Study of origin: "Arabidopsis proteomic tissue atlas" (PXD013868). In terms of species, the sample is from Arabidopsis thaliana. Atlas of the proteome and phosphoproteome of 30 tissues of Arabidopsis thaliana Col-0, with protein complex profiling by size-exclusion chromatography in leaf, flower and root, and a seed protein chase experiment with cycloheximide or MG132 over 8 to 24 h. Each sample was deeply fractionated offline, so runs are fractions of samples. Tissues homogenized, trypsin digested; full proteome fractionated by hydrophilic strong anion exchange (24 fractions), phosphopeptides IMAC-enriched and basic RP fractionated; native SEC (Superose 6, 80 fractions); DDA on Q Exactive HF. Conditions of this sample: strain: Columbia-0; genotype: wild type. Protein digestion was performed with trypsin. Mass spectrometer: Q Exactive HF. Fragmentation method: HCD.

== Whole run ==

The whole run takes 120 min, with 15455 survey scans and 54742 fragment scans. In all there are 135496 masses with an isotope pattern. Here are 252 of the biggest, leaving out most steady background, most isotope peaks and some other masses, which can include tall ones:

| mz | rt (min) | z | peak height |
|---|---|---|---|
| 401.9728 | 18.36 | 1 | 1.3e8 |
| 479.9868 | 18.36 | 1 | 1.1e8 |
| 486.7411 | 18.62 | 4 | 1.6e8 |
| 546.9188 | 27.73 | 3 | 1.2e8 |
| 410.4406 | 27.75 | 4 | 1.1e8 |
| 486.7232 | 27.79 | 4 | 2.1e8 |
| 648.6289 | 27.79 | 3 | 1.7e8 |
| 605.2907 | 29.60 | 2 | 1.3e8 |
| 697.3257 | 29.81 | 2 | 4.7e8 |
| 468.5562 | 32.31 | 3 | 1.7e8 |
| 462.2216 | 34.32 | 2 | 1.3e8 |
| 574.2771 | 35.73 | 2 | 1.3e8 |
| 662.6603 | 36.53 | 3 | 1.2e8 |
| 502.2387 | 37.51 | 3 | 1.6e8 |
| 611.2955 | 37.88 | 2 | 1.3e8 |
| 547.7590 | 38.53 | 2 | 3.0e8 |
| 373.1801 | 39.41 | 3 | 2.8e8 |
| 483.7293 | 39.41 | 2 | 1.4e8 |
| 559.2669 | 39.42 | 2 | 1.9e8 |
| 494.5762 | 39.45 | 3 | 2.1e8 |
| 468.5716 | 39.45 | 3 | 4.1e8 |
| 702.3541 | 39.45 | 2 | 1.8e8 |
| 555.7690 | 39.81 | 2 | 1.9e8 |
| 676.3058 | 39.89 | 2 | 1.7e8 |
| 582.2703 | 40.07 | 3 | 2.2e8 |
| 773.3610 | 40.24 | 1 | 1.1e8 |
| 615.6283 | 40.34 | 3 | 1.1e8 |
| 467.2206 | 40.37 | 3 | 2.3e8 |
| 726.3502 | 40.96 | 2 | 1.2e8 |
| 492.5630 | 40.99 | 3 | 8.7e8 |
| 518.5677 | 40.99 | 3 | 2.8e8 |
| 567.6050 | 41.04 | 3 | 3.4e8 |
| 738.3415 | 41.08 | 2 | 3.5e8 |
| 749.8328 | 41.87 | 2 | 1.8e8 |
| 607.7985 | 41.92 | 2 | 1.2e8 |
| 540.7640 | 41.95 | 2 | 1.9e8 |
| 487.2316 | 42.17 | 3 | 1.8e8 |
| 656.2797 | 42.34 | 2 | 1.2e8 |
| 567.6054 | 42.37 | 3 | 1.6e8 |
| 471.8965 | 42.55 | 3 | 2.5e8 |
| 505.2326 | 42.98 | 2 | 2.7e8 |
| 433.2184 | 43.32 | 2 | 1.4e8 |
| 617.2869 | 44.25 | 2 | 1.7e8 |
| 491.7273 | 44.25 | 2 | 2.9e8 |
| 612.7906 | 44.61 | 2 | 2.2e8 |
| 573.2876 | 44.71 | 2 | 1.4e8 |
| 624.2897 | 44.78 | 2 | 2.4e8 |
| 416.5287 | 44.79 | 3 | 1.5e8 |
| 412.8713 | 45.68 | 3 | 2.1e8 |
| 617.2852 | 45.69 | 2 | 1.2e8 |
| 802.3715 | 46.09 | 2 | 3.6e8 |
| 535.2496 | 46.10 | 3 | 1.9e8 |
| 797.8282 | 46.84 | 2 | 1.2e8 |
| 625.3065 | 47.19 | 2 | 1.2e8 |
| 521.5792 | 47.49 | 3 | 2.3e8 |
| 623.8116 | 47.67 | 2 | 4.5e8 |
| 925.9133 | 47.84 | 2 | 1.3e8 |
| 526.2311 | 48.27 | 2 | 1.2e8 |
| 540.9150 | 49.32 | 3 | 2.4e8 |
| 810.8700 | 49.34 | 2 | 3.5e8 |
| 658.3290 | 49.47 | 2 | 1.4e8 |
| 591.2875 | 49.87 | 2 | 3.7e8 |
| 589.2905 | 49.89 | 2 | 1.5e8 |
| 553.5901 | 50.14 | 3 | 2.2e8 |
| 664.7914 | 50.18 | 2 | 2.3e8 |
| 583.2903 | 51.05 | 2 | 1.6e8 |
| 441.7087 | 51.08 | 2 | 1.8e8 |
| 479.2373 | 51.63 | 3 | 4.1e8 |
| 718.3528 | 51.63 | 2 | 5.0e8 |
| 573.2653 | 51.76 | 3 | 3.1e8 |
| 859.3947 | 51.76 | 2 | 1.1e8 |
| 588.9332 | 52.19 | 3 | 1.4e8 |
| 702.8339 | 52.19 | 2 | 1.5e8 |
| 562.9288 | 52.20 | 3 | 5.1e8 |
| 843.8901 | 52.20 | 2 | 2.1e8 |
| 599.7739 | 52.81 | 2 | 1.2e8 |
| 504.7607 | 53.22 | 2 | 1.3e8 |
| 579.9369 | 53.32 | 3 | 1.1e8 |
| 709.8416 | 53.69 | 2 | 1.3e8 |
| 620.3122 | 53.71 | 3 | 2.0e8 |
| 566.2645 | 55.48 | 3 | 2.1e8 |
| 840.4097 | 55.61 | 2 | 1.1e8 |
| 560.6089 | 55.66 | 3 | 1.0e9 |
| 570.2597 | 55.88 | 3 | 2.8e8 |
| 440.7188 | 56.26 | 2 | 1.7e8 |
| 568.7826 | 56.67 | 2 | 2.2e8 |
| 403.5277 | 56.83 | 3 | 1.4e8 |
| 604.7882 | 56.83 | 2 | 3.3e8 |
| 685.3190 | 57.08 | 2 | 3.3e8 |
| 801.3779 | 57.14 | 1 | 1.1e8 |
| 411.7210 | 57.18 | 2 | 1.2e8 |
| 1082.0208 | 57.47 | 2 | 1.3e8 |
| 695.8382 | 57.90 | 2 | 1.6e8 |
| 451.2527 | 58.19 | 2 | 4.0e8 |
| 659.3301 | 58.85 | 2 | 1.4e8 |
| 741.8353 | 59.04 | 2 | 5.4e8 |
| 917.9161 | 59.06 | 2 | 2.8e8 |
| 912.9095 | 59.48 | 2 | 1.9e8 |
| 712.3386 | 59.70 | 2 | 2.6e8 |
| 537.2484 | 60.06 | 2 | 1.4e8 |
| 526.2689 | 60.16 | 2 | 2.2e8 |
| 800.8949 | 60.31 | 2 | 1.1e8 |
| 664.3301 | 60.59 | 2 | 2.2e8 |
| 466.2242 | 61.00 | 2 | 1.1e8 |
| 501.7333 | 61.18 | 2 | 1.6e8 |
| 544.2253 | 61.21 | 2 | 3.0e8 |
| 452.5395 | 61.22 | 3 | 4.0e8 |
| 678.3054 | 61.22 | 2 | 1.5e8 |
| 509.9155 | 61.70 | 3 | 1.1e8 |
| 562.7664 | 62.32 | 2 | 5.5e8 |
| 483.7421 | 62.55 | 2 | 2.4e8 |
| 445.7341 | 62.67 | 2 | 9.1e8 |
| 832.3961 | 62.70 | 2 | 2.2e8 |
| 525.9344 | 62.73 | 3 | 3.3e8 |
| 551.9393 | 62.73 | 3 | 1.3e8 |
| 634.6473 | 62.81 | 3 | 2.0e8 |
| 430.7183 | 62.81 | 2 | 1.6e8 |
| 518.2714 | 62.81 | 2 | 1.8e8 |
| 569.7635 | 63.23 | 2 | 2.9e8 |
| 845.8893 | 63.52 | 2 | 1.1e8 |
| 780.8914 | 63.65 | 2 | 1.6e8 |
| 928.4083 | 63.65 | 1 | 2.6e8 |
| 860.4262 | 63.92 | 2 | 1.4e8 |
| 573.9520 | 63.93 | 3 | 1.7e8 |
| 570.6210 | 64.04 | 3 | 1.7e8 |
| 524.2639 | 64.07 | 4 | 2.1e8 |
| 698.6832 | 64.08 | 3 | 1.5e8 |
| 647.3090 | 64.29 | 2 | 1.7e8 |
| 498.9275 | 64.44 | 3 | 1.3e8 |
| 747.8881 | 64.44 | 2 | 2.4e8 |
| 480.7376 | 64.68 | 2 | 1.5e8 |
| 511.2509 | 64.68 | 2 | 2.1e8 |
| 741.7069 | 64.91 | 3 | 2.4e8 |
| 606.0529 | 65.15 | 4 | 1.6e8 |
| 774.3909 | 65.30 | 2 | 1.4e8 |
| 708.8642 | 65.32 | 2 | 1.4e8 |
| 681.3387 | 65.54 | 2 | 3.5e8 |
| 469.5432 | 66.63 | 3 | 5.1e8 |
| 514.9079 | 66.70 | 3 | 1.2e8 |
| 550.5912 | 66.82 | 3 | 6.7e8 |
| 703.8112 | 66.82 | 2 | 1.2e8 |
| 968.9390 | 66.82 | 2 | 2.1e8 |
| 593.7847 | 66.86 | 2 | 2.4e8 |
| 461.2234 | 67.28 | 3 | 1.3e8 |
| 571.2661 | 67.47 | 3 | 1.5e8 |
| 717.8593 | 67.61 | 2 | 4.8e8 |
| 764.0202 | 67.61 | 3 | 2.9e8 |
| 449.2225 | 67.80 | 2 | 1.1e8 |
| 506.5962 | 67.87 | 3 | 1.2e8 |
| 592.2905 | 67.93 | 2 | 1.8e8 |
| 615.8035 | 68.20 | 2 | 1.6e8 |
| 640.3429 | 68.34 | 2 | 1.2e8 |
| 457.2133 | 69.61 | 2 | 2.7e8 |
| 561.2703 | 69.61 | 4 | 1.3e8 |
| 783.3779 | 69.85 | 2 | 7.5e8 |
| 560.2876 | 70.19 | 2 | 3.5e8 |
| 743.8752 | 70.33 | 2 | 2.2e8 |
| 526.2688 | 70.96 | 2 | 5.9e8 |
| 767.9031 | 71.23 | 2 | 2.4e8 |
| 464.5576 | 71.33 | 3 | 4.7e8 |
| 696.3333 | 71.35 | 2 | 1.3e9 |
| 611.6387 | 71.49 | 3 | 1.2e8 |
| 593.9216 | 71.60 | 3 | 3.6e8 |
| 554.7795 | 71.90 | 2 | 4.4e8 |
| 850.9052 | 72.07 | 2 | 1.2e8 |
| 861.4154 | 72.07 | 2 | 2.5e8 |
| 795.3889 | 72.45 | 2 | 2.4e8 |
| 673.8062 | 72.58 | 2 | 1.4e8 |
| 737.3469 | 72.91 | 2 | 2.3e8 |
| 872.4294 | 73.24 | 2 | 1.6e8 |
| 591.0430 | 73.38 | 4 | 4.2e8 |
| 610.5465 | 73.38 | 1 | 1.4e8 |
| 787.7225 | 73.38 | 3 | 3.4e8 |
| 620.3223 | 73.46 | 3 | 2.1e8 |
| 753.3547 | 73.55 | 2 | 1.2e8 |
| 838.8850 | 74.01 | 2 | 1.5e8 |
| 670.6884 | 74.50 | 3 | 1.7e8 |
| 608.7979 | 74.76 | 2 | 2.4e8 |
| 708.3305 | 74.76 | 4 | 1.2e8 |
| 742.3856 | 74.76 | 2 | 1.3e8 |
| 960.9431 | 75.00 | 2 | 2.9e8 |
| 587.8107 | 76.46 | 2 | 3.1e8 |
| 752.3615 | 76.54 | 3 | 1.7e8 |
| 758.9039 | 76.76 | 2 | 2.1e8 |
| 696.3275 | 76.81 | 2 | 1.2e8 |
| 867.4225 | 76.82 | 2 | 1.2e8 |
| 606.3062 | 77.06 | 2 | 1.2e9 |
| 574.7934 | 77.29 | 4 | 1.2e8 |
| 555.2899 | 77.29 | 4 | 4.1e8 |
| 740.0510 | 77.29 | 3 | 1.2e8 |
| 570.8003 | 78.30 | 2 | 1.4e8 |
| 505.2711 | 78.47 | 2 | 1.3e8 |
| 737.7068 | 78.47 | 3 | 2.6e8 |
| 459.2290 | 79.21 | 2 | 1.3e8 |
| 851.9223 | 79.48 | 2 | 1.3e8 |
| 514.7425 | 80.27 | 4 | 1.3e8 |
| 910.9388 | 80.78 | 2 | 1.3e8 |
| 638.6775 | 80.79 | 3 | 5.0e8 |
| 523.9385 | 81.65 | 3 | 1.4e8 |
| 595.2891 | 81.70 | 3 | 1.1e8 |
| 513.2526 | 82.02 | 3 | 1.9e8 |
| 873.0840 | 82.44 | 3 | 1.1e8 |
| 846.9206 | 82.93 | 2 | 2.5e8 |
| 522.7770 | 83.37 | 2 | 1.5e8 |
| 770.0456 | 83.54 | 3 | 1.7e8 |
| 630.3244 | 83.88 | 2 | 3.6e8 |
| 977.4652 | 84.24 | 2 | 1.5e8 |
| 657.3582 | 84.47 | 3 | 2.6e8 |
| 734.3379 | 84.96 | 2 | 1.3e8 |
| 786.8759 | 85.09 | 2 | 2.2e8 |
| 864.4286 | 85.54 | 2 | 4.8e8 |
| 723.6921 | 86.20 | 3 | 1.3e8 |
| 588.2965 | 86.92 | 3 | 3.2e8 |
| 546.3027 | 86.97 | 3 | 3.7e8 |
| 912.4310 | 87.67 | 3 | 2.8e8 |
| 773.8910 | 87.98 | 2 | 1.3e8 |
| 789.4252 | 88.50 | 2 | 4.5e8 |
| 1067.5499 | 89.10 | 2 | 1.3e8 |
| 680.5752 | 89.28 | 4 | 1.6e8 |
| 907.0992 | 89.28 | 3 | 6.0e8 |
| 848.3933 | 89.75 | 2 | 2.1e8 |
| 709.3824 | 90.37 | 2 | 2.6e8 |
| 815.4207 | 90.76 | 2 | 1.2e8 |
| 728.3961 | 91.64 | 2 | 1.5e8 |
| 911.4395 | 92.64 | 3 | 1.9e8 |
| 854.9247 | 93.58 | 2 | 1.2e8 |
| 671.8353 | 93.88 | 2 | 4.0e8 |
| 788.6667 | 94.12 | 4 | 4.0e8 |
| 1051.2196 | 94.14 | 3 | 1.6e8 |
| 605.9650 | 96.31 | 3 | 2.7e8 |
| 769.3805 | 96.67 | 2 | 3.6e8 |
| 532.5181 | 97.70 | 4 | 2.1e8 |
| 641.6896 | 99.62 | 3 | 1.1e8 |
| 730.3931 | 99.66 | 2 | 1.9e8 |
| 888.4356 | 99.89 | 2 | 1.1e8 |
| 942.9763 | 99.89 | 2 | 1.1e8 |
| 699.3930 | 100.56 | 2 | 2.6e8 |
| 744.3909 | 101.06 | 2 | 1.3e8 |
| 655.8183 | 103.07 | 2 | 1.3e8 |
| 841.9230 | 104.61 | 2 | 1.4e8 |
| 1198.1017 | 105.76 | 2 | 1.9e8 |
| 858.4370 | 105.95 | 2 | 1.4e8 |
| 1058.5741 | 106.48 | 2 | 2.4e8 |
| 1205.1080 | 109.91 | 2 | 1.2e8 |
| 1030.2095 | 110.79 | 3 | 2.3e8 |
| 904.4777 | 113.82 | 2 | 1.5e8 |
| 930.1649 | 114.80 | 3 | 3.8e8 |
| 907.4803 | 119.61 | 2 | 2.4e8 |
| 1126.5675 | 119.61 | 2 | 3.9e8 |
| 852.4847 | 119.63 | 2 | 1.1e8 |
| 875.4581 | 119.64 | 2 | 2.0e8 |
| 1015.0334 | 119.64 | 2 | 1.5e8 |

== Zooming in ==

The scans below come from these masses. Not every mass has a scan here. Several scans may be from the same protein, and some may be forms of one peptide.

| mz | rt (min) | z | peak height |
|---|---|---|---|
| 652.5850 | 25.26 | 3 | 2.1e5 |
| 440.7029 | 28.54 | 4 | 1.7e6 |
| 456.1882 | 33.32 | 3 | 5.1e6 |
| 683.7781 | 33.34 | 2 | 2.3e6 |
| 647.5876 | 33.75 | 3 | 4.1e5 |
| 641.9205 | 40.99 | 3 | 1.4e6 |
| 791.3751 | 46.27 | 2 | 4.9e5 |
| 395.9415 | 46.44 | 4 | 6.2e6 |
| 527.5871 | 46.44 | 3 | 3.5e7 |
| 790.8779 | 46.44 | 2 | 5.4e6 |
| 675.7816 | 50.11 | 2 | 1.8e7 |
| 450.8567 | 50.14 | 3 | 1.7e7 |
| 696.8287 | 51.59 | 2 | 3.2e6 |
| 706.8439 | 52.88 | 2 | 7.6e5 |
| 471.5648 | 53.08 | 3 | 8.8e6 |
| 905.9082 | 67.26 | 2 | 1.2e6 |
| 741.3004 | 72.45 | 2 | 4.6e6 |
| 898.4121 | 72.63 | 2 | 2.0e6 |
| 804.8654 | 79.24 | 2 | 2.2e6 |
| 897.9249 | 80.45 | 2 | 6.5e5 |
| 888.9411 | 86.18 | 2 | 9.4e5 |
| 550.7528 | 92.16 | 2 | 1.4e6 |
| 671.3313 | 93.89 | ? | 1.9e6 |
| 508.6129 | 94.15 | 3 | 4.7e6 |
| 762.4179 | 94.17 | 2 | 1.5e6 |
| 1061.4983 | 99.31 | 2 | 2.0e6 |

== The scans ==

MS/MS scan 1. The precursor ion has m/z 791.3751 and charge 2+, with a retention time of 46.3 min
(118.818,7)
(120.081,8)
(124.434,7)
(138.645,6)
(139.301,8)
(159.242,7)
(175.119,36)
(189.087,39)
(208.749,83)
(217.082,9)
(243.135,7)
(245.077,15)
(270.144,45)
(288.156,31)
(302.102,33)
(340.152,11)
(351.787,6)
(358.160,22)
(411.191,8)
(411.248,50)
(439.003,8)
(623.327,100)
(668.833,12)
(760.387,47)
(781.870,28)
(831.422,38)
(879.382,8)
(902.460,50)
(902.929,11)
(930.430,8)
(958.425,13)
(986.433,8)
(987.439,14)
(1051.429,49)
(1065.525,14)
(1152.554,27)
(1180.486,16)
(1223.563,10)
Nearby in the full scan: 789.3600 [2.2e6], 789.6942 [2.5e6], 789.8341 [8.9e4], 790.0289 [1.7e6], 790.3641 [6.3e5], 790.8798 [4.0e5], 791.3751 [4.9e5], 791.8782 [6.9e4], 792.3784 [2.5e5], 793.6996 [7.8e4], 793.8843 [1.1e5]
Best hit: EDLASYAAHPDHVR as its M+1 isotope
Match probability: 99%
Other candidates: -
Peak assignments: 623.327 y5, 902.460 y8, 411.248 y3, 760.387 y6, 831.422 y7, 175.119 y1, 781.870 p-H2O(2+), 1152.554 y10, 358.160 b3, 245.077 b2, 1065.525 y9, 958.425 b9, 340.152 b3-H2O, 217.082 a2, 411.191 b4-H2O, 930.430 a9

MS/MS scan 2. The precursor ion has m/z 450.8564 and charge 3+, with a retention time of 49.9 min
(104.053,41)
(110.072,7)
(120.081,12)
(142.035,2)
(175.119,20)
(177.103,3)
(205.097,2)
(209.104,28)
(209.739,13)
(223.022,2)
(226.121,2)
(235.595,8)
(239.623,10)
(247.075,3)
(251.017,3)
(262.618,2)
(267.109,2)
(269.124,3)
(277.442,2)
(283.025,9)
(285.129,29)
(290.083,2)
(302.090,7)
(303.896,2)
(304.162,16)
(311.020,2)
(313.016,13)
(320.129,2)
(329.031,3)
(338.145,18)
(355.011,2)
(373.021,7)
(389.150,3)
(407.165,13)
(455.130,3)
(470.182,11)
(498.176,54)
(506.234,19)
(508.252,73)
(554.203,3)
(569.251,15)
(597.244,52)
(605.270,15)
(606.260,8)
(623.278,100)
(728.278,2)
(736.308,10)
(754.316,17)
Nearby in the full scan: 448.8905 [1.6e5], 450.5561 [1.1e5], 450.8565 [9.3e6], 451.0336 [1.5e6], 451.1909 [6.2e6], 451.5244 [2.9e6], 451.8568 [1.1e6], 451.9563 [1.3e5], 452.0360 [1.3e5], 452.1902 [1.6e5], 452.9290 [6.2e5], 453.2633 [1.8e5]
Best hit: AHEC[+57.0215]VMDGFER
Match probability: 99%
Other candidates: -
Peak assignments: 623.278 y5, 508.252 y4, 498.176 b4, 597.244 b5, 104.053 M immonium, 209.104 b2, 175.119 y1, 338.145 b3, 754.316 y6, 304.162 y2, 605.270 y5-H2O, 569.251 a5, 120.081 F immonium, 470.182 a4, 736.308 y6-H2O, 110.072 H immonium, 177.103 internal-GF-CO, 247.075 internal-MD, 389.150 internal-EC[+57.0215]V, 728.278 b6, 226.121 y3(2+), 205.097 internal-GF, 290.083 internal-EC[+57.0215], 267.109 internal-HE

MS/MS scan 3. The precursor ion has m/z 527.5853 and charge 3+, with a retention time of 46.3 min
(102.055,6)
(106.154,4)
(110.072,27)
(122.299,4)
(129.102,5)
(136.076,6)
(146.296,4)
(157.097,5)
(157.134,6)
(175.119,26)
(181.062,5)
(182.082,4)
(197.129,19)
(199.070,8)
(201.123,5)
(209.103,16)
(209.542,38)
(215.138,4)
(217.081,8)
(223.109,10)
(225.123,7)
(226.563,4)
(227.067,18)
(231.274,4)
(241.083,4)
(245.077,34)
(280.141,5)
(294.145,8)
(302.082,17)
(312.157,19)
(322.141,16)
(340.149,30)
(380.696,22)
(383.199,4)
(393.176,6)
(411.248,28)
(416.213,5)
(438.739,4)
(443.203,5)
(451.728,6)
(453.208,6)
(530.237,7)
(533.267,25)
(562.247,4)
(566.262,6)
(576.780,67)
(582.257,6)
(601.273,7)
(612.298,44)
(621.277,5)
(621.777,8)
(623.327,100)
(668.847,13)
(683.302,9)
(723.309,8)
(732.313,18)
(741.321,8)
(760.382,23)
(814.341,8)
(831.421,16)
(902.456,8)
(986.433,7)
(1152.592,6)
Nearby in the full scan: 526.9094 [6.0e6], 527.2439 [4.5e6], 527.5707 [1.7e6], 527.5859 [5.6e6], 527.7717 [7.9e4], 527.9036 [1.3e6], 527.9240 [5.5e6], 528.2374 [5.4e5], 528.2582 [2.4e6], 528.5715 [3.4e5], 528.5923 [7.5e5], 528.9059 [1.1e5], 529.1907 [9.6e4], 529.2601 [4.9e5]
Best hit: EDLASYAAHPDHVR
Match probability: 99%
Other candidates: -
Peak assignments: 623.327 y5, 576.780 y10(2+), 612.298 y11(2+), 245.077 b2, 340.149 b3-H2O, 411.248 y3, 110.072 H immonium, 175.119 y1, 533.267 y9(2+), 760.382 y6, 380.696 y6(2+), 227.067 b2-H2O, 732.313 b7-H2O, 209.103 internal-AH, 322.141 internal-ASY, 831.421 y7, 668.847 y12(2+), 902.456 y8, 217.081 a2, 393.176 internal-ASYA, 136.076 Y immonium, 102.055 a1, 451.728 y8(2+), 443.203 internal-YAAH, 280.141 internal-AAH, 416.213 y7(2+)

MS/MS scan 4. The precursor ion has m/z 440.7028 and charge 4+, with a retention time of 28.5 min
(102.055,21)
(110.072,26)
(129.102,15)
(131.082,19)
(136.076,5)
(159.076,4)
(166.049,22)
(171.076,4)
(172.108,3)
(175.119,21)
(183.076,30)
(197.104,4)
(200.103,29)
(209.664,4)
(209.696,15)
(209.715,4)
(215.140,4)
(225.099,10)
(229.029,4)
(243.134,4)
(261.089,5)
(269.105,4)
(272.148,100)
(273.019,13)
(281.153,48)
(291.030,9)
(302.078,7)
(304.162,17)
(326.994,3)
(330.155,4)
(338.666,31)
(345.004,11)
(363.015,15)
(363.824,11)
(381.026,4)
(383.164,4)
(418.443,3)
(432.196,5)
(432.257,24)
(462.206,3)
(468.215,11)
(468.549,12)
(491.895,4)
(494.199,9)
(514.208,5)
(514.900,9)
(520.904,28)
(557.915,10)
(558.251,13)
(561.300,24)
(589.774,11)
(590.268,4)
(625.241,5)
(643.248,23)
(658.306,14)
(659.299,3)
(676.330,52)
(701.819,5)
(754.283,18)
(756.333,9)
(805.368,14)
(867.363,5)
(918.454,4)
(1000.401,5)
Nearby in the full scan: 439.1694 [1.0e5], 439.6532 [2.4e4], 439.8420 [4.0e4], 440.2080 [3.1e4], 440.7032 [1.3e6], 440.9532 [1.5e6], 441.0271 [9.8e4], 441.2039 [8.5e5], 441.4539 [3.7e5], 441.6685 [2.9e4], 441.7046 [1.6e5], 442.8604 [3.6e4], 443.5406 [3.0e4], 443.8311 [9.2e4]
Best hit: [+42.0106]-MGNEKFTSFDEKER
Match probability: 90%
Other candidates: -
Peak assignments: 272.148 y4-H2O(2+), 676.330 y5, 281.153 y4(2+), 338.666 y5(2+), 432.257 y3, 561.300 y4, 175.119 y1, 102.055 E immonium, 304.162 y2, 330.155 y5-NH3(2+), 659.299 y5-NH3

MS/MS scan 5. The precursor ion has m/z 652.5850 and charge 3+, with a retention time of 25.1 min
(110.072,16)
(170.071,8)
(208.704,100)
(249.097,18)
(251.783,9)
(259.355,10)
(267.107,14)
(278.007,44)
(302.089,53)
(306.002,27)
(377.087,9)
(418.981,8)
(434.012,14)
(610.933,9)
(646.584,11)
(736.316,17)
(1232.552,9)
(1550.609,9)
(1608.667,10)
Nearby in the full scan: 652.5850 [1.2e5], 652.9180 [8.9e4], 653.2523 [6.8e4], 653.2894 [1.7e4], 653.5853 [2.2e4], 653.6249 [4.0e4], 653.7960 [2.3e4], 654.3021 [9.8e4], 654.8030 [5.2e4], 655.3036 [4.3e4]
Best hit: EHMQYC[+57.0215]M[+15.9949]SHPEEM[+15.9949]SK
Match probability: 35%
Other candidates: EHM[+15.9949]QYC[+57.0215]MSHPEEM[+15.9949]SK (confidence 25%)
Too few site-determining ions to place the modification firmly.
Peak assignments, assuming the first: 249.097 b2-H2O, 736.316 y6, 110.072 H immonium, 267.107 b2, 646.584 p-H2O(3+)

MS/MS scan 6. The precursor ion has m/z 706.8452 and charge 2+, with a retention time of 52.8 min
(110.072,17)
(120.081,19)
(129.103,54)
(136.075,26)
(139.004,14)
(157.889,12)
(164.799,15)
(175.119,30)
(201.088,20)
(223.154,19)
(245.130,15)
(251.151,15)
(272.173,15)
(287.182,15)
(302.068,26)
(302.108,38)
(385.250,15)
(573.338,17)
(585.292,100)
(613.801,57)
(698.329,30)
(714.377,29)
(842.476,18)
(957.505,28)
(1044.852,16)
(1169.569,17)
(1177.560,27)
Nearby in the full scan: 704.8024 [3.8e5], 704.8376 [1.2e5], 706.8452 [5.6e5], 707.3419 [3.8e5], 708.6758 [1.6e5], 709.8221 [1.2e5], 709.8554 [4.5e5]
Best hit: WGPDDKEAEIPR
Match probability: 99%
Other candidates: -
Peak assignments: 585.292 y10(2+), 613.801 y11(2+), 698.329 p-NH3(2+), 175.119 y1, 714.377 y6, 957.505 y8, 201.088 internal-EA, 842.476 y7, 1169.569 y10, 272.173 y2, 385.250 y3

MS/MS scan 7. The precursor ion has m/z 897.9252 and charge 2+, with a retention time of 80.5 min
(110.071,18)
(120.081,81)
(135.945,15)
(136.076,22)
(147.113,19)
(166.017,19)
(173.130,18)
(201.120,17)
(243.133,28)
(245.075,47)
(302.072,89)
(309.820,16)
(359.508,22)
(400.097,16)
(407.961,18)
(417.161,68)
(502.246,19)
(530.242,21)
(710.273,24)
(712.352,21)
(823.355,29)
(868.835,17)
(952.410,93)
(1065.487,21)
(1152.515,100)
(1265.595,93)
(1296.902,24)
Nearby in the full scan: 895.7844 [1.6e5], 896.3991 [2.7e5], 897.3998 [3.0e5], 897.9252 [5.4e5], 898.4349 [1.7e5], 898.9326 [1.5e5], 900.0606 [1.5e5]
Best hit: ATDEILSIELNC[+57.0215]SDSK
Match probability: 99%
Other candidates: -
Peak assignments: 1152.515 y10, 1265.595 y11, 952.410 y8, 417.161 b4, 245.075 internal-DE, 823.355 y7, 243.133 internal-EI, 710.273 y6, 530.242 b5, 712.352 b7-H2O, 1065.487 y9, 147.113 y1, 502.246 a5

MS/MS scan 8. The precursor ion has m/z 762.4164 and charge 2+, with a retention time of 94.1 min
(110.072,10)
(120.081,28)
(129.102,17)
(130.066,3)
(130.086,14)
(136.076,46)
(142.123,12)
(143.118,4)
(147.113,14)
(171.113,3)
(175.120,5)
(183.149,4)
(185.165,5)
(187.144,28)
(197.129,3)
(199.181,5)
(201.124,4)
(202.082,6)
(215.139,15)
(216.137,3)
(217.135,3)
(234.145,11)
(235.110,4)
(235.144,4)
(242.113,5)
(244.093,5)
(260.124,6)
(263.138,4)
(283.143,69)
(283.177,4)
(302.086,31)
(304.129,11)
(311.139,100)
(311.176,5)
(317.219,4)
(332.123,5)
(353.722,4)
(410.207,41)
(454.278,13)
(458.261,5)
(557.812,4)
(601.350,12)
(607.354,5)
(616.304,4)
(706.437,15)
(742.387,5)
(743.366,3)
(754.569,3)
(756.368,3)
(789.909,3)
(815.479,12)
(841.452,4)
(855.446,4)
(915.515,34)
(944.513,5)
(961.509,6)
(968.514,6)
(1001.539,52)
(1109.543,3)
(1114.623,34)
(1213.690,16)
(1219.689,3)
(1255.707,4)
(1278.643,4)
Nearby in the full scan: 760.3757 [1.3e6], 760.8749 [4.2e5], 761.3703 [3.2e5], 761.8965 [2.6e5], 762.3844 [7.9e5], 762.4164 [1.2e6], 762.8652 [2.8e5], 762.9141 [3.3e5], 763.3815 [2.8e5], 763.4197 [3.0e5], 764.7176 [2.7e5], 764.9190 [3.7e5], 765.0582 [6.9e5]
Best hit: FYVLGETIFHAVK
Match probability: 99%
Other candidates: -
Peak assignments: 311.139 b2, 283.143 a2, 1001.539 y9, 136.076 Y immonium, 410.207 b3, 1114.623 y10, 120.081 F immonium, 187.144 internal-TI-CO, 129.102 y1-H2O, 1213.690 y11, 215.139 internal-TI, 130.086 y1-NH3, 147.113 y1, 454.278 y4, 601.350 y5, 815.479 y7, 110.072 H immonium, 607.354 y11(2+), 944.513 y8, 1278.643 b11, 263.138 internal-YV, 235.144 internal-YV-CO, 143.118 internal-LG-CO, 557.812 y10(2+), 317.219 y3, 171.113 internal-LG, 197.129 internal-TI-H2O

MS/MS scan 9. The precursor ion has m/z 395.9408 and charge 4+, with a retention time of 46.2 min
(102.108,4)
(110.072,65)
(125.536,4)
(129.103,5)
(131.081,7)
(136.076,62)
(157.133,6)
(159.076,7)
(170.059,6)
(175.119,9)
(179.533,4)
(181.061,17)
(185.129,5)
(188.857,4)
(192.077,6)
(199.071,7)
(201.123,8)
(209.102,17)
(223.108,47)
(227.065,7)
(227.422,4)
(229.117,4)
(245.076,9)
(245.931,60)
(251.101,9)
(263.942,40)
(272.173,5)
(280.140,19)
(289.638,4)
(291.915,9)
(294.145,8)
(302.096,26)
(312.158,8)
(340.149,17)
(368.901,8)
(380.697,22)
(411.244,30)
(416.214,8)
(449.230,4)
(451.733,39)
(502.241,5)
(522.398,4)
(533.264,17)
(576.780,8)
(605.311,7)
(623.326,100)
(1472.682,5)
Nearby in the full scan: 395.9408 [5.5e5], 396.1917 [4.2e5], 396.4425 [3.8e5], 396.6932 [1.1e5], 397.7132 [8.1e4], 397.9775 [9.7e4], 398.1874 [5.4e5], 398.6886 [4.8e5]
The same neutral mass as scan 3, at another charge and at about the same time. Shared peaks include scan 3's y1, y3, y5, y6(2+), y7(2+), y8(2+), y9(2+) and y10(2+).
Best hit: EDLASYAAHPDHVR
Match probability: 99%
Other candidates: -
Peak assignments: 623.326 y5, 110.072 H immonium, 136.076 Y immonium, 223.108 internal-SY-CO, 451.733 y8(2+), 411.244 y3, 380.697 y6(2+), 280.140 internal-AAH, 533.264 y9(2+), 209.102 internal-AH, 340.149 b3-H2O, 245.076 b2, 251.101 internal-SY, 175.119 y1, 201.123 internal-DL-CO, 416.214 y7(2+), 576.780 y10(2+), 159.076 internal-AS, 227.065 b2-H2O, 131.081 internal-AS-CO, 605.311 y5-H2O, 157.133 internal-LA-CO, 185.129 internal-LA, 229.117 internal-DL

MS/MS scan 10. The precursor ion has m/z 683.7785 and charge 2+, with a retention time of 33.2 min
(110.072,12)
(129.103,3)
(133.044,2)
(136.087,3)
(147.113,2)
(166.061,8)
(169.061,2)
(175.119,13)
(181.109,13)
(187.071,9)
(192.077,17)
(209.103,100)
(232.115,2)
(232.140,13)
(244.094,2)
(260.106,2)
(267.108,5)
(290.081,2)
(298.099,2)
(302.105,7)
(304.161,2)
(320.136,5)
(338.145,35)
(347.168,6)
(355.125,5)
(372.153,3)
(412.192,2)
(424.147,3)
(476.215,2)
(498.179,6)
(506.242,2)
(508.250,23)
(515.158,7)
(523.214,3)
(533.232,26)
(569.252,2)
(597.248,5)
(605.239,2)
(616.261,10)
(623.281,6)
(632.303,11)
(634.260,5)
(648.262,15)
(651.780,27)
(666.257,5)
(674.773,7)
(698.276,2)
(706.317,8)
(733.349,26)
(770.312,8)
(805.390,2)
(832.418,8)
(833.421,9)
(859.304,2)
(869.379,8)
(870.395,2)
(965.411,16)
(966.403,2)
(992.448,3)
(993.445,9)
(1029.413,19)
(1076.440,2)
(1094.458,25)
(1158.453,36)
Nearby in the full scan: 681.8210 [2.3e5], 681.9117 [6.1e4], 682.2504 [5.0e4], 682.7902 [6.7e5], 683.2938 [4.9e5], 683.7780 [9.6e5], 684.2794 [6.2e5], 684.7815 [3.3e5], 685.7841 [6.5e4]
Compared with scan 2, this peptide measures about 16.00 Da heavier. Recurring here: scan 2's b2, b3, b4, b5, y1, y2, y4 and y5. Shifted by that mass: that scan's y6 to 770.312.
Best hit: AHEC[+57.0215]VM[+15.9949]DGFER
Match probability: 99%
Other candidates: -
Peak assignments: 209.103 b2, 1158.453 y9, 338.145 b3, 651.780 p-CH4SO(2+), 1094.458 y9-CH4SO, 508.250 y4, 1029.413 y8, 965.411 y8-CH4SO, 648.262 y10(2+), 181.109 a2, 175.119 y1, 110.072 H immonium, 616.261 y10-CH4SO(2+), 706.317 y6-CH4SO, 869.379 y7, 770.312 y6, 674.773 p-H2O(2+), 623.281 y5, 498.179 b4, 320.136 b3-H2O, 597.248 b5, 267.108 internal-HE, 859.304 b7, 569.252 a5, 133.044 C(cam) immonium, 260.106 internal-C[+57.0215]V, 290.081 internal-EC[+57.0215], 304.161 y2
Another precursor seems to contribute: EGGEC[+57.0215]VTVGEDGR, 2+, precursor 682.79. Ions: 187.071 b2, 232.140 y2, 244.094 b3, 347.168 y3, 533.232 y5, 632.303 y6, 733.349 y7, 832.418 y8, 992.448 y9

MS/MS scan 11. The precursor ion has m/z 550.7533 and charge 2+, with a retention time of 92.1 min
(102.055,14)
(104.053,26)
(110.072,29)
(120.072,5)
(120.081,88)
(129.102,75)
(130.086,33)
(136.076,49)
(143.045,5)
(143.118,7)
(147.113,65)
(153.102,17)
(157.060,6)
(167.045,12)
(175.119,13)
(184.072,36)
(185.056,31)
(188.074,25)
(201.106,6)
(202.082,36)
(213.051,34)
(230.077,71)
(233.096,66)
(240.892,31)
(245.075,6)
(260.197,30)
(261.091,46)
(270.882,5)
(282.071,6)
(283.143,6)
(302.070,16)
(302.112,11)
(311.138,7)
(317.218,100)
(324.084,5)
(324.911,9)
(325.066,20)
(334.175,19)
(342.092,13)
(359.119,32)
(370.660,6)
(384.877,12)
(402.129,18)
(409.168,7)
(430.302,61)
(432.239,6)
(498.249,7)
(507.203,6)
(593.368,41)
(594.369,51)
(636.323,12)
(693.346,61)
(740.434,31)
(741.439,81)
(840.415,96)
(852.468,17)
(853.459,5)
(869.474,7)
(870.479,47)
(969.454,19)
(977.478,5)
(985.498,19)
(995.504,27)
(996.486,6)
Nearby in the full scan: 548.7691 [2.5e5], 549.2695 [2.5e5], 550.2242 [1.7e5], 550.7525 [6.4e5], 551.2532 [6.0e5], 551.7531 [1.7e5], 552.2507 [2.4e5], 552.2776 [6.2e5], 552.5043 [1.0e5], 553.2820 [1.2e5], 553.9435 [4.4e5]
Best hit: MEFGGFAWR
Match probability: 99%
Other candidates: -
Peak assignments: 840.415 y7, 120.081 F immonium, 233.096 a2, 693.346 y6, 261.091 b2, 104.053 M immonium, 969.454 y8, 102.055 E immonium, 175.119 y1, 636.323 y5, 432.239 y3

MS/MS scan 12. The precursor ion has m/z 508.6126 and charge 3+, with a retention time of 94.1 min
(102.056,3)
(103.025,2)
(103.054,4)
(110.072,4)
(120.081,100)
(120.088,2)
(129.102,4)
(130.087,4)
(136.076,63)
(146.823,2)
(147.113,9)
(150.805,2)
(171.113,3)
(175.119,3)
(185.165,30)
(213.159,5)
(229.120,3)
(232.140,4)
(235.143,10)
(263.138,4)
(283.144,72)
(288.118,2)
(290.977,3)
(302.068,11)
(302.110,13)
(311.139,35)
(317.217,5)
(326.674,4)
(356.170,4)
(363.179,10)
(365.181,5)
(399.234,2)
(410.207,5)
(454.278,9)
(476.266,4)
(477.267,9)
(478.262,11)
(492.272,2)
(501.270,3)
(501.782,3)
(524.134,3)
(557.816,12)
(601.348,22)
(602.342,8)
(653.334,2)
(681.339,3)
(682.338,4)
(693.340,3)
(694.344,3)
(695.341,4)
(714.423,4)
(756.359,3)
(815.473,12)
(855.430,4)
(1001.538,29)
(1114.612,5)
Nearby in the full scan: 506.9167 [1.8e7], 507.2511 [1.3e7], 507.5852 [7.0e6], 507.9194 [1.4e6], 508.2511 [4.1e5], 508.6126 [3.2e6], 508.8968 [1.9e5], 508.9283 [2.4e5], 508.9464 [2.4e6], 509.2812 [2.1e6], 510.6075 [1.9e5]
The same neutral mass as scan 8, at another charge and at about the same time. Shared peaks include that scan's y1, y3, y4, y5, y7, y9, y10 and y10(2+).
Best hit: FYVLGETIFHAVK
Match probability: 99%
Other candidates: -
Peak assignments: 120.081 F immonium, 283.144 a2, 136.076 Y immonium, 311.139 b2, 185.165 internal-VL-CO, 1001.538 y9, 601.348 y5, 815.473 y7, 557.816 y10(2+), 235.143 internal-YV-CO, 454.278 y4, 147.113 y1, 317.217 y3, 1114.612 y10, 213.159 internal-VL, 410.207 b3, 714.423 y6, 110.072 H immonium, 263.138 internal-YV, 356.170 internal-FHA, 130.087 y1-NH3, 129.102 y1-H2O, 102.056 E immonium, 501.270 y9(2+), 171.113 internal-LG, 399.234 y7-H2O(2+), 492.272 y9-H2O(2+), 288.118 internal-GET

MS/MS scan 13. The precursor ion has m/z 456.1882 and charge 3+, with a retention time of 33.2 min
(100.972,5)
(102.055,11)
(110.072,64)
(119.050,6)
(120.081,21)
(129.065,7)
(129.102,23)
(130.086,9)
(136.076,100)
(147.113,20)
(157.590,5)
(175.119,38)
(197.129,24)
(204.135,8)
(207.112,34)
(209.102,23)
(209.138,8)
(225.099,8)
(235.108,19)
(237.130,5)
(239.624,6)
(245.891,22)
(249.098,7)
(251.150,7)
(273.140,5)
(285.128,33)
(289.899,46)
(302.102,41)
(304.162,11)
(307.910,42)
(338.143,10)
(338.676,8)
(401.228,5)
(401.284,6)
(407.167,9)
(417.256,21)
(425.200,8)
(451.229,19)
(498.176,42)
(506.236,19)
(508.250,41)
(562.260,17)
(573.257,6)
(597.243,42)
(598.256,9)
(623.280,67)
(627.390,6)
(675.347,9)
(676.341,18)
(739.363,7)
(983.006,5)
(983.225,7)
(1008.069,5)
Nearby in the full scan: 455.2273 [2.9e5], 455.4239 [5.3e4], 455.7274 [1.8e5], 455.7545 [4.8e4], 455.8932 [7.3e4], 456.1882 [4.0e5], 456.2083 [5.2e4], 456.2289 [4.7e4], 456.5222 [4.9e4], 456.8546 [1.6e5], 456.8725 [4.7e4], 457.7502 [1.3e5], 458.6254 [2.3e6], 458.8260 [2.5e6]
The same neutral mass as scan 10, at another charge and at about the same time. The peaks in common include scan 10's b2, b3, b4, b5, y1, y2, y4 and y5.
Best hit: AHEC[+57.0215]VM[+15.9949]DGFER
Match probability: 99%
Other candidates: -
Peak assignments: 623.280 y5, 110.072 H immonium, 597.243 b5, 498.176 b4, 508.250 y4, 175.119 y1, 209.102 b2, 120.081 F immonium, 451.229 y3, 102.055 E immonium, 304.162 y2, 338.143 b3

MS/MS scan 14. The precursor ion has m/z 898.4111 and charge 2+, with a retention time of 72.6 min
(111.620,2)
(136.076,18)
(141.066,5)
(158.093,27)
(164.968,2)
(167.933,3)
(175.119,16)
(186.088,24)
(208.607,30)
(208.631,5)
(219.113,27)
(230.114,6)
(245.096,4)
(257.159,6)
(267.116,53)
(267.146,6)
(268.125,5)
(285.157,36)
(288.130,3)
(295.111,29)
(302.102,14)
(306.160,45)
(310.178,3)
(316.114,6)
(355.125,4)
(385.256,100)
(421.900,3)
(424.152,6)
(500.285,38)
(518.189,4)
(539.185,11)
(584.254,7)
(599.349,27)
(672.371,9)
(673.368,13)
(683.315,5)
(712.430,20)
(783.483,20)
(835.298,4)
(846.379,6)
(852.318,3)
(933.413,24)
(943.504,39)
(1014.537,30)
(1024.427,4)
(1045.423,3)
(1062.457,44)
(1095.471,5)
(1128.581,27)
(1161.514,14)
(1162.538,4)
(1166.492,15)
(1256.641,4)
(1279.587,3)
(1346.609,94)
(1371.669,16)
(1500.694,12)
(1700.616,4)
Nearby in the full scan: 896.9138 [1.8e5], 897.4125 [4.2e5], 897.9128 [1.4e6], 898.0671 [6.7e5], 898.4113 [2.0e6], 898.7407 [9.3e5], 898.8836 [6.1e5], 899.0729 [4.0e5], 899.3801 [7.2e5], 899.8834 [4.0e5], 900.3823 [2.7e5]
Best hit: YMEDQNAC[+57.0215]AIVDPIR as its M+1 isotope
Match probability: 99%
Other candidates: -
Peak assignments: 385.256 y3, 267.116 a2, 943.504 y8, 500.285 y4, 1014.537 y9, 295.111 b2, 599.349 y5, 1128.581 y10, 158.093 y1-NH3, 186.088 internal-NA, 712.430 y6, 136.076 Y immonium, 1371.669 y12, 175.119 y1, 1500.694 y13, 539.185 b4, 424.152 b3, 835.298 b7-NH3, 1256.641 y11, 852.318 b7

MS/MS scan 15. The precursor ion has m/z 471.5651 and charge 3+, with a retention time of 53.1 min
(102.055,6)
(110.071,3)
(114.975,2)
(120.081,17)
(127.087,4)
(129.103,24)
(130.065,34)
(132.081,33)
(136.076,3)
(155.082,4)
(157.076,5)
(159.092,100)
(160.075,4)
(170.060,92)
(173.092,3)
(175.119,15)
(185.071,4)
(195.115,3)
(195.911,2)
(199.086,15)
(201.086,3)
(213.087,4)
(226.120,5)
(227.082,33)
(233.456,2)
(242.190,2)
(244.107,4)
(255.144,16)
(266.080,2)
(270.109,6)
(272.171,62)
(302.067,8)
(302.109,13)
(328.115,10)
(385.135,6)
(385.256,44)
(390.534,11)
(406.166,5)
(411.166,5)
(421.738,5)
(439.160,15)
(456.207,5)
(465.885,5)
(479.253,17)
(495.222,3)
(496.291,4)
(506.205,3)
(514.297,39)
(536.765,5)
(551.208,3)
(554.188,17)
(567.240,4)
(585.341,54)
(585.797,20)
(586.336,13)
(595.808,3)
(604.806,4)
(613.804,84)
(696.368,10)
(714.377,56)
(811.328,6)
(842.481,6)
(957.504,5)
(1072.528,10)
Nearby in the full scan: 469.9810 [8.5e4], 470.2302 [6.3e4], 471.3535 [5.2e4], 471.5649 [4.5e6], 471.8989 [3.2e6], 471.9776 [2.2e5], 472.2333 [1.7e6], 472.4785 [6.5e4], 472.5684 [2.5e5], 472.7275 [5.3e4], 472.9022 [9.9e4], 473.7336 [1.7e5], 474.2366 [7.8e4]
Same neutral mass as scan 6, at another charge and at about the same time. Shared peaks include that scan's y1, y2, y3, y6, y7, y8 and y11(2+).
Best hit: WGPDDKEAEIPR
Match probability: 99%
Other candidates: -
Peak assignments: 159.092 W immonium, 613.804 y11(2+), 272.171 y2, 714.377 y6, 585.341 y5, 385.256 y3, 514.297 y4, 479.253 y8(2+), 255.144 y2-NH3, 175.119 y1, 390.534 y10(3+), 328.115 internal-PDD, 696.368 y6-H2O, 1072.528 y9, 102.055 E immonium, 270.109 internal-GPD, 842.481 y7, 811.328 b7-NH3, 385.135 internal-GPDD, 421.738 y7(2+), 536.765 y9(2+), 456.207 internal-PDDK, 465.885 p-NH3(3+), 406.166 b7-NH3(2+), 957.504 y8, 244.107 b2, 127.087 internal-GP-CO, 155.082 internal-GP, 604.806 y11-H2O(2+), 213.087 internal-PD, 496.291 y4-H2O, 506.205 b9-NH3(2+), 173.092 internal-EA-CO, 201.086 internal-EA

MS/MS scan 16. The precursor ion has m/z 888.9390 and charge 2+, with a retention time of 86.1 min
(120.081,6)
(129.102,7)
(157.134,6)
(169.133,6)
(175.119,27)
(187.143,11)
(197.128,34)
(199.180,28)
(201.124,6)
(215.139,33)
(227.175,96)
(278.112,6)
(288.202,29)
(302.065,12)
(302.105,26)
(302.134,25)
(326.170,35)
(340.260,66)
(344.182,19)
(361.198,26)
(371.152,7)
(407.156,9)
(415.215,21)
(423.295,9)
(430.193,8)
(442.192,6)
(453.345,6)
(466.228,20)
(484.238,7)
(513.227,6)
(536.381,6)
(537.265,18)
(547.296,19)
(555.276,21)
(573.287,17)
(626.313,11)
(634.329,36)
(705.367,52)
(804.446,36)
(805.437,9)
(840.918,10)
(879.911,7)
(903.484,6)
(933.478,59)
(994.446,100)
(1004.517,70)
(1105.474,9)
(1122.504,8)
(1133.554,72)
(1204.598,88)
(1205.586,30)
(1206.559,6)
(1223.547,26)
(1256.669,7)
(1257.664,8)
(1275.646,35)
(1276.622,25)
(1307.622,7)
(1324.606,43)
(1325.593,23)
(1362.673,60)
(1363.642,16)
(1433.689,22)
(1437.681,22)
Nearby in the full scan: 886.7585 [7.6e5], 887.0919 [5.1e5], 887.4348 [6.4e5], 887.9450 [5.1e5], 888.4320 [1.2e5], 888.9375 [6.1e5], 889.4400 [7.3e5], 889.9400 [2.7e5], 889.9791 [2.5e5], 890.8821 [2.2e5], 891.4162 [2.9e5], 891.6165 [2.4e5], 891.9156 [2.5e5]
Best hit: LTEASAAEAEVASSVWR
Match probability: 99%
Other candidates: -
Peak assignments: 1204.598 y11, 1133.554 y10, 1004.517 y9, 1362.673 y13, 933.478 y8, 705.367 y6, 634.329 y5, 1275.646 y12, 326.170 b3-H2O, 197.128 b2-H2O, 215.139 b2, 175.119 y1, 361.198 y2, 302.134 internal-TEA, 1433.689 y14, 555.276 b6-H2O, 415.215 b4, 547.296 y4, 344.182 b3, 573.287 b6, 187.143 a2, 626.313 b7-H2O, 484.238 b5-H2O

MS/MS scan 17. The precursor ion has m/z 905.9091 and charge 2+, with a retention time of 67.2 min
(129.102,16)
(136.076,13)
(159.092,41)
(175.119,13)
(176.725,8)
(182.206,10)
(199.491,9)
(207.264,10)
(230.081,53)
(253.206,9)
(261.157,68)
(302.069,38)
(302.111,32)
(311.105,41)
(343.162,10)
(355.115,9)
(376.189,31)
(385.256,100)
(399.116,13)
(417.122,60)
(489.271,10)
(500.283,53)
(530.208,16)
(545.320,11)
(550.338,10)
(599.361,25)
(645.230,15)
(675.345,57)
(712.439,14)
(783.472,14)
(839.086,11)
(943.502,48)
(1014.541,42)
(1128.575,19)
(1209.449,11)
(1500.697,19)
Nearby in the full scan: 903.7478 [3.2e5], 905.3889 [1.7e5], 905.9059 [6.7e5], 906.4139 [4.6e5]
Best hit: YM[+15.9949]EDQNAC[+57.0215]AIVDPIR
Match probability: 99%
Other candidates: -
Peak assignments: 385.256 y3, 500.283 y4, 943.502 y8, 1014.541 y9, 311.105 b2, 1128.575 y10, 712.439 y6, 783.472 y7, 136.076 Y immonium, 175.119 y1

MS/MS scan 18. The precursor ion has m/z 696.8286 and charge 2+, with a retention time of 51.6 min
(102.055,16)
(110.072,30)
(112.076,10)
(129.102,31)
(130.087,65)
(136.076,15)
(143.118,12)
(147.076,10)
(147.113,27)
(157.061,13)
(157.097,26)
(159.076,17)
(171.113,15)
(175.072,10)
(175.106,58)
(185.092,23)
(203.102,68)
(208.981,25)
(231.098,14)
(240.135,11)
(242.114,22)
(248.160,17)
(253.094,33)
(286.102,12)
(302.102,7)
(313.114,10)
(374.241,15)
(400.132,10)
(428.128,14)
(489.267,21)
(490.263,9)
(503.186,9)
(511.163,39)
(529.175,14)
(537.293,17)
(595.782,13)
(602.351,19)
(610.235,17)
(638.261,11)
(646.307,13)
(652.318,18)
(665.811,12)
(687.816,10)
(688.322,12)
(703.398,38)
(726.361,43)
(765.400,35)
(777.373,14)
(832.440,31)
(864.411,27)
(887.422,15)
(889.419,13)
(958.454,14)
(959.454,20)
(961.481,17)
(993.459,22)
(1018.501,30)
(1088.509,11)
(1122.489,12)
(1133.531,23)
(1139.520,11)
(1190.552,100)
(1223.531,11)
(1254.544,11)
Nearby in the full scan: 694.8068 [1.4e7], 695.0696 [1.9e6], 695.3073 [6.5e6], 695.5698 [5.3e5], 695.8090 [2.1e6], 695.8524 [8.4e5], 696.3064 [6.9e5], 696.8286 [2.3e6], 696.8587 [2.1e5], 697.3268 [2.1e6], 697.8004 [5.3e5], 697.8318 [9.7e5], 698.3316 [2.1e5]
Best hit: TTGN[+0.9840]GEETLDNLK
Match probability: 99%
Other candidates: -
Peak assignments: 1190.552 y11, 203.102 b2, 130.087 y1-NH3, 175.106 a2, 703.398 y6, 129.102 y1-H2O, 832.440 y7, 1018.501 y9, 147.113 y1, 185.092 b2-H2O, 1133.531 y10, 242.114 b3-H2O, 489.267 y4, 602.351 y5, 159.076 internal-TG, 961.481 y8, 102.055 E immonium, 374.241 y3, 231.098 internal-ET, 646.307 y12(2+), 595.782 y11(2+), 688.322 p-H2O(2+) 13C, 687.816 p-H2O(2+)

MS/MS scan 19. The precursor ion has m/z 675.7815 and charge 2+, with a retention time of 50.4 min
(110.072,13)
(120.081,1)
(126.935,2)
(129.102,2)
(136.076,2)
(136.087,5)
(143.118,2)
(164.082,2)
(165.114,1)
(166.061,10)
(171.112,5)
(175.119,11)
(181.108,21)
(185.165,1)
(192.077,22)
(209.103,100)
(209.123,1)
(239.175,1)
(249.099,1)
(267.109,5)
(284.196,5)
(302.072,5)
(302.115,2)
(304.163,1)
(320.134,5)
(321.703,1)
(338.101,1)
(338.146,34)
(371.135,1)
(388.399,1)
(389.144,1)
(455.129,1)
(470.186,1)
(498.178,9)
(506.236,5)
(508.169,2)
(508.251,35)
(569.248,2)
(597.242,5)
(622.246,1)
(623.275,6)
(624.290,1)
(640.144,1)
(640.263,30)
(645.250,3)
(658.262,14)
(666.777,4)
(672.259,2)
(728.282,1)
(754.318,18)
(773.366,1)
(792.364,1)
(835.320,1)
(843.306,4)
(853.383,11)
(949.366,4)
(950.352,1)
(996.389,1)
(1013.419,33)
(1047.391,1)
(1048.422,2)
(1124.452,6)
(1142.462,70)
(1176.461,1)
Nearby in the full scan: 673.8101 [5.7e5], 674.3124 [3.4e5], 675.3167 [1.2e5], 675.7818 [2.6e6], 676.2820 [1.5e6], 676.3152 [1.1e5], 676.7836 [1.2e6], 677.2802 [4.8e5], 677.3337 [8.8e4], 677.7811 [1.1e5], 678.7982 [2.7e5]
Same neutral mass as scan 2, in a different charge state and at about the same time. Shared peaks include scan 2's b4, b5, b6, y1, y2, y4, y5 and y6.
Best hit: AHEC[+57.0215]VMDGFER
Match probability: 99%
Other candidates: -
Peak assignments: 209.103 b2, 1142.462 y9, 508.251 y4, 338.146 b3, 1013.419 y8, 640.263 y10(2+), 181.108 a2, 754.318 y6, 110.072 H immonium, 853.383 y7, 175.119 y1, 498.178 b4, 1124.452 y9-H2O, 623.275 y5, 267.109 internal-HE, 320.134 b3-H2O, 597.242 b5, 843.306 b7, 666.777 p-H2O(2+), 569.248 a5, 120.081 F immonium, 728.282 b6, 1176.461 b10, 996.389 y8-NH3, 304.163 y2, 249.099 internal-HE-H2O, 1047.391 b9

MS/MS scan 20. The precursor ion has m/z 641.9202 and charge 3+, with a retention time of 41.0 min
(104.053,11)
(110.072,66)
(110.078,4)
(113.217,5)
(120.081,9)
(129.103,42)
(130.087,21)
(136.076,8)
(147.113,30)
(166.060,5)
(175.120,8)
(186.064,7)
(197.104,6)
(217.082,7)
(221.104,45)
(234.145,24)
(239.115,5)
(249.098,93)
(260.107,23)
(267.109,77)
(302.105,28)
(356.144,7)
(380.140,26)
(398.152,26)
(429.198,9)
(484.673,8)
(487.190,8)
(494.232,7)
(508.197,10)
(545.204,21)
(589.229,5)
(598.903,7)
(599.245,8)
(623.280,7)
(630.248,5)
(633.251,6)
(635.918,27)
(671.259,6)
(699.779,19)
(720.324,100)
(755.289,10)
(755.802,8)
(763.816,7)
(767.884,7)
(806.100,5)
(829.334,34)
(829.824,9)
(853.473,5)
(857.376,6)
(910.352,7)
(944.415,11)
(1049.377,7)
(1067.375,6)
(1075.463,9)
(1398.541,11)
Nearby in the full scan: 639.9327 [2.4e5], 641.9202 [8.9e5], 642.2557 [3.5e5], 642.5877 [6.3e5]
Best hit: EHMQYC[+57.0215]MSHPEEMSK
Match probability: 99%
Other candidates: -
Peak assignments: 720.324 y6, 249.098 b2-H2O, 267.109 b2, 110.072 H immonium, 129.103 y1-H2O, 829.334 y13(2+), 147.113 y1, 635.918 p-H2O(3+), 380.140 b3-H2O, 398.152 b3, 234.145 y2, 260.107 internal-MQ, 130.087 y1-NH3, 699.779 y11(2+), 944.415 y8, 104.053 M immonium, 1398.541 y11, 508.197 b4-H2O, 755.289 y12-NH3(2+), 1075.463 y9, 429.198 y7(2+), 136.076 Y immonium, 487.190 internal-PEEM, 763.816 y12(2+), 623.280 y5, 356.144 internal-PEE, 494.232 y4, 1049.377 b8-H2O, 1067.375 b8, 671.259 b5-H2O, 857.376 y7, 239.115 a2

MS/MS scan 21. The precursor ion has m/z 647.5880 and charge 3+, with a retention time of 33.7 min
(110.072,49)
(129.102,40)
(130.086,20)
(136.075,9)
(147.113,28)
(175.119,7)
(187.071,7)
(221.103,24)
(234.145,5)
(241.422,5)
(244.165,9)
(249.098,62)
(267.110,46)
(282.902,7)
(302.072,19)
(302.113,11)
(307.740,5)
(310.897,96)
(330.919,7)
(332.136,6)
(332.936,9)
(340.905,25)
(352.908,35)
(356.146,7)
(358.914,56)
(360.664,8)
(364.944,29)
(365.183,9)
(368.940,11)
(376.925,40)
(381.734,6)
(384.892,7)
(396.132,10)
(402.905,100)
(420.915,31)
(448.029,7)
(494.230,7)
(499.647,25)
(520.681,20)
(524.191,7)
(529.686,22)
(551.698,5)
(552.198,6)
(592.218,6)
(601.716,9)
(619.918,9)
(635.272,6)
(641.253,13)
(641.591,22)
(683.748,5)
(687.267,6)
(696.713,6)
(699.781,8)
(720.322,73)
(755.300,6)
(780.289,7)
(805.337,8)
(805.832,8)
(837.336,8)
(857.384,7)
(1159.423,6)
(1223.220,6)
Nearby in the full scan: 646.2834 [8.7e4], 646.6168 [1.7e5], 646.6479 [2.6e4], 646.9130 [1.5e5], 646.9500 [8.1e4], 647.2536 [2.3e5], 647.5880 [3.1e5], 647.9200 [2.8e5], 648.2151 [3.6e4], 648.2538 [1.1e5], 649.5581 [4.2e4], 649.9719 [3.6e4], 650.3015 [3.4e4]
Best hit: EHM[+15.9949]QYC[+57.0215]MSHPEEMSK as its M+1 isotope
Match probability: 98%
Other candidates: -
Peak assignments: 720.322 y6, 249.098 b2-H2O, 110.072 H immonium, 267.110 b2, 129.102 y1-H2O, 147.113 y1, 641.591 p-H2O(3+) 13C, 130.086 y1-NH3, 641.253 p-H2O(3+), 396.132 b3-H2O, 601.716 b9-H2O(2+), 136.075 Y immonium, 365.183 y3, 837.336 y13(2+), 360.664 y6(2+), 699.781 y11(2+), 494.230 y4, 857.384 y7, 524.191 b4-H2O, 356.146 internal-PEE, 755.300 y12-NH3(2+), 687.267 b5-H2O, 234.145 y2

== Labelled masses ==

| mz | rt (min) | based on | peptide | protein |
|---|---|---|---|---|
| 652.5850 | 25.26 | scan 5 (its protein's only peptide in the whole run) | EHMQYC[+57.0215]M[+15.9949]SHPEEM[+15.9949]SK (only a guess) | VAMP727, if the peptide is right (rests on one peptide) |
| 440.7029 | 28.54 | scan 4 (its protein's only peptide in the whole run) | [+42.0106]-MGNEKFTSFDEKER | T19B17.4 (rests on one peptide) |
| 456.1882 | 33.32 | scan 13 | AHEC[+57.0215]VM[+15.9949]DGFER | BSL1 (or a close relative) |
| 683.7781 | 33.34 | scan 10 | AHEC[+57.0215]VM[+15.9949]DGFER | BSL1 (or a close relative) |
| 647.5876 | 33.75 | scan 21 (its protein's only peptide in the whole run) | EHM[+15.9949]QYC[+57.0215]MSHPEEMSK as its M+1 isotope | VAMP727 (rests on one peptide) |
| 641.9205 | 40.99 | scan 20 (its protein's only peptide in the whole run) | EHMQYC[+57.0215]MSHPEEMSK | VAMP727 (rests on one peptide) |
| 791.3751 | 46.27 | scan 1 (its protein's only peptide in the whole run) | EDLASYAAHPDHVR as its M+1 isotope | UP3 (rests on one peptide) |
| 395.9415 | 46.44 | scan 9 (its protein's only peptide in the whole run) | EDLASYAAHPDHVR | UP3 (rests on one peptide) |
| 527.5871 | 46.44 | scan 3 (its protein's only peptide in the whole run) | EDLASYAAHPDHVR | UP3 (rests on one peptide) |
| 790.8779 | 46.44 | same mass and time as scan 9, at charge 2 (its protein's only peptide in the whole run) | EDLASYAAHPDHVR | UP3 (rests on one peptide) |
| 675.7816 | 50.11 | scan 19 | AHEC[+57.0215]VMDGFER | BSL1 (or a close relative) |
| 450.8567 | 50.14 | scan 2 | AHEC[+57.0215]VMDGFER | BSL1 (or a close relative) |
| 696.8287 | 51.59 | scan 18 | TTGN[+0.9840]GEETLDNLK | EXA1 |
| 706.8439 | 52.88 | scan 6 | WGPDDKEAEIPR | EXA1 |
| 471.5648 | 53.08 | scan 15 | WGPDDKEAEIPR | EXA1 |
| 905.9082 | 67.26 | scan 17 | YM[+15.9949]EDQNAC[+57.0215]AIVDPIR | ITPK4 |
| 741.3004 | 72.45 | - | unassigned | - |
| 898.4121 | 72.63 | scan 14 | YMEDQNAC[+57.0215]AIVDPIR as its M+1 isotope | ITPK4 |
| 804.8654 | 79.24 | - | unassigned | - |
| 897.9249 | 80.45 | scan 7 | ATDEILSIELNC[+57.0215]SDSK | ITPK4 |
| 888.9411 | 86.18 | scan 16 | LTEASAAEAEVASSVWR | BSL1 |
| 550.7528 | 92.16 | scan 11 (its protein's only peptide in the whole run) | MEFGGFAWR | hypothetical protein (A0A384KVU6) (rests on one peptide) |
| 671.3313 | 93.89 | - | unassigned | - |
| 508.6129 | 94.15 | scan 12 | FYVLGETIFHAVK | ITPK4 |
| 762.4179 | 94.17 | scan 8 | FYVLGETIFHAVK | ITPK4 |
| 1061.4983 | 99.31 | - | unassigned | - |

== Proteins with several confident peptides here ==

- Scans 2, 10, 13, 16 and 19: 2 peptides of Serine/threonine-protein phosphatase BSL1 (BSL1, Q8L7U5). These scans cover residues 414-430 and 781-791 of its 881 residues. 1 of the peptides could also come from a close relative.
- Scans 6, 15 and 18: 2 peptides of Protein ESSENTIAL FOR POTEXVIRUS ACCUMULATION 1 (EXA1, Q9FMM3). These scans cover residues 71-83 and 175-186 of its 1714 residues.
- Scans 7, 8, 12, 14 and 17: 3 peptides of Inositol 1,3,4-trisphosphate 5/6-kinase 4 (ITPK4, O80568). These scans cover residues 209-224, 241-255 and 361-373 of its 488 residues.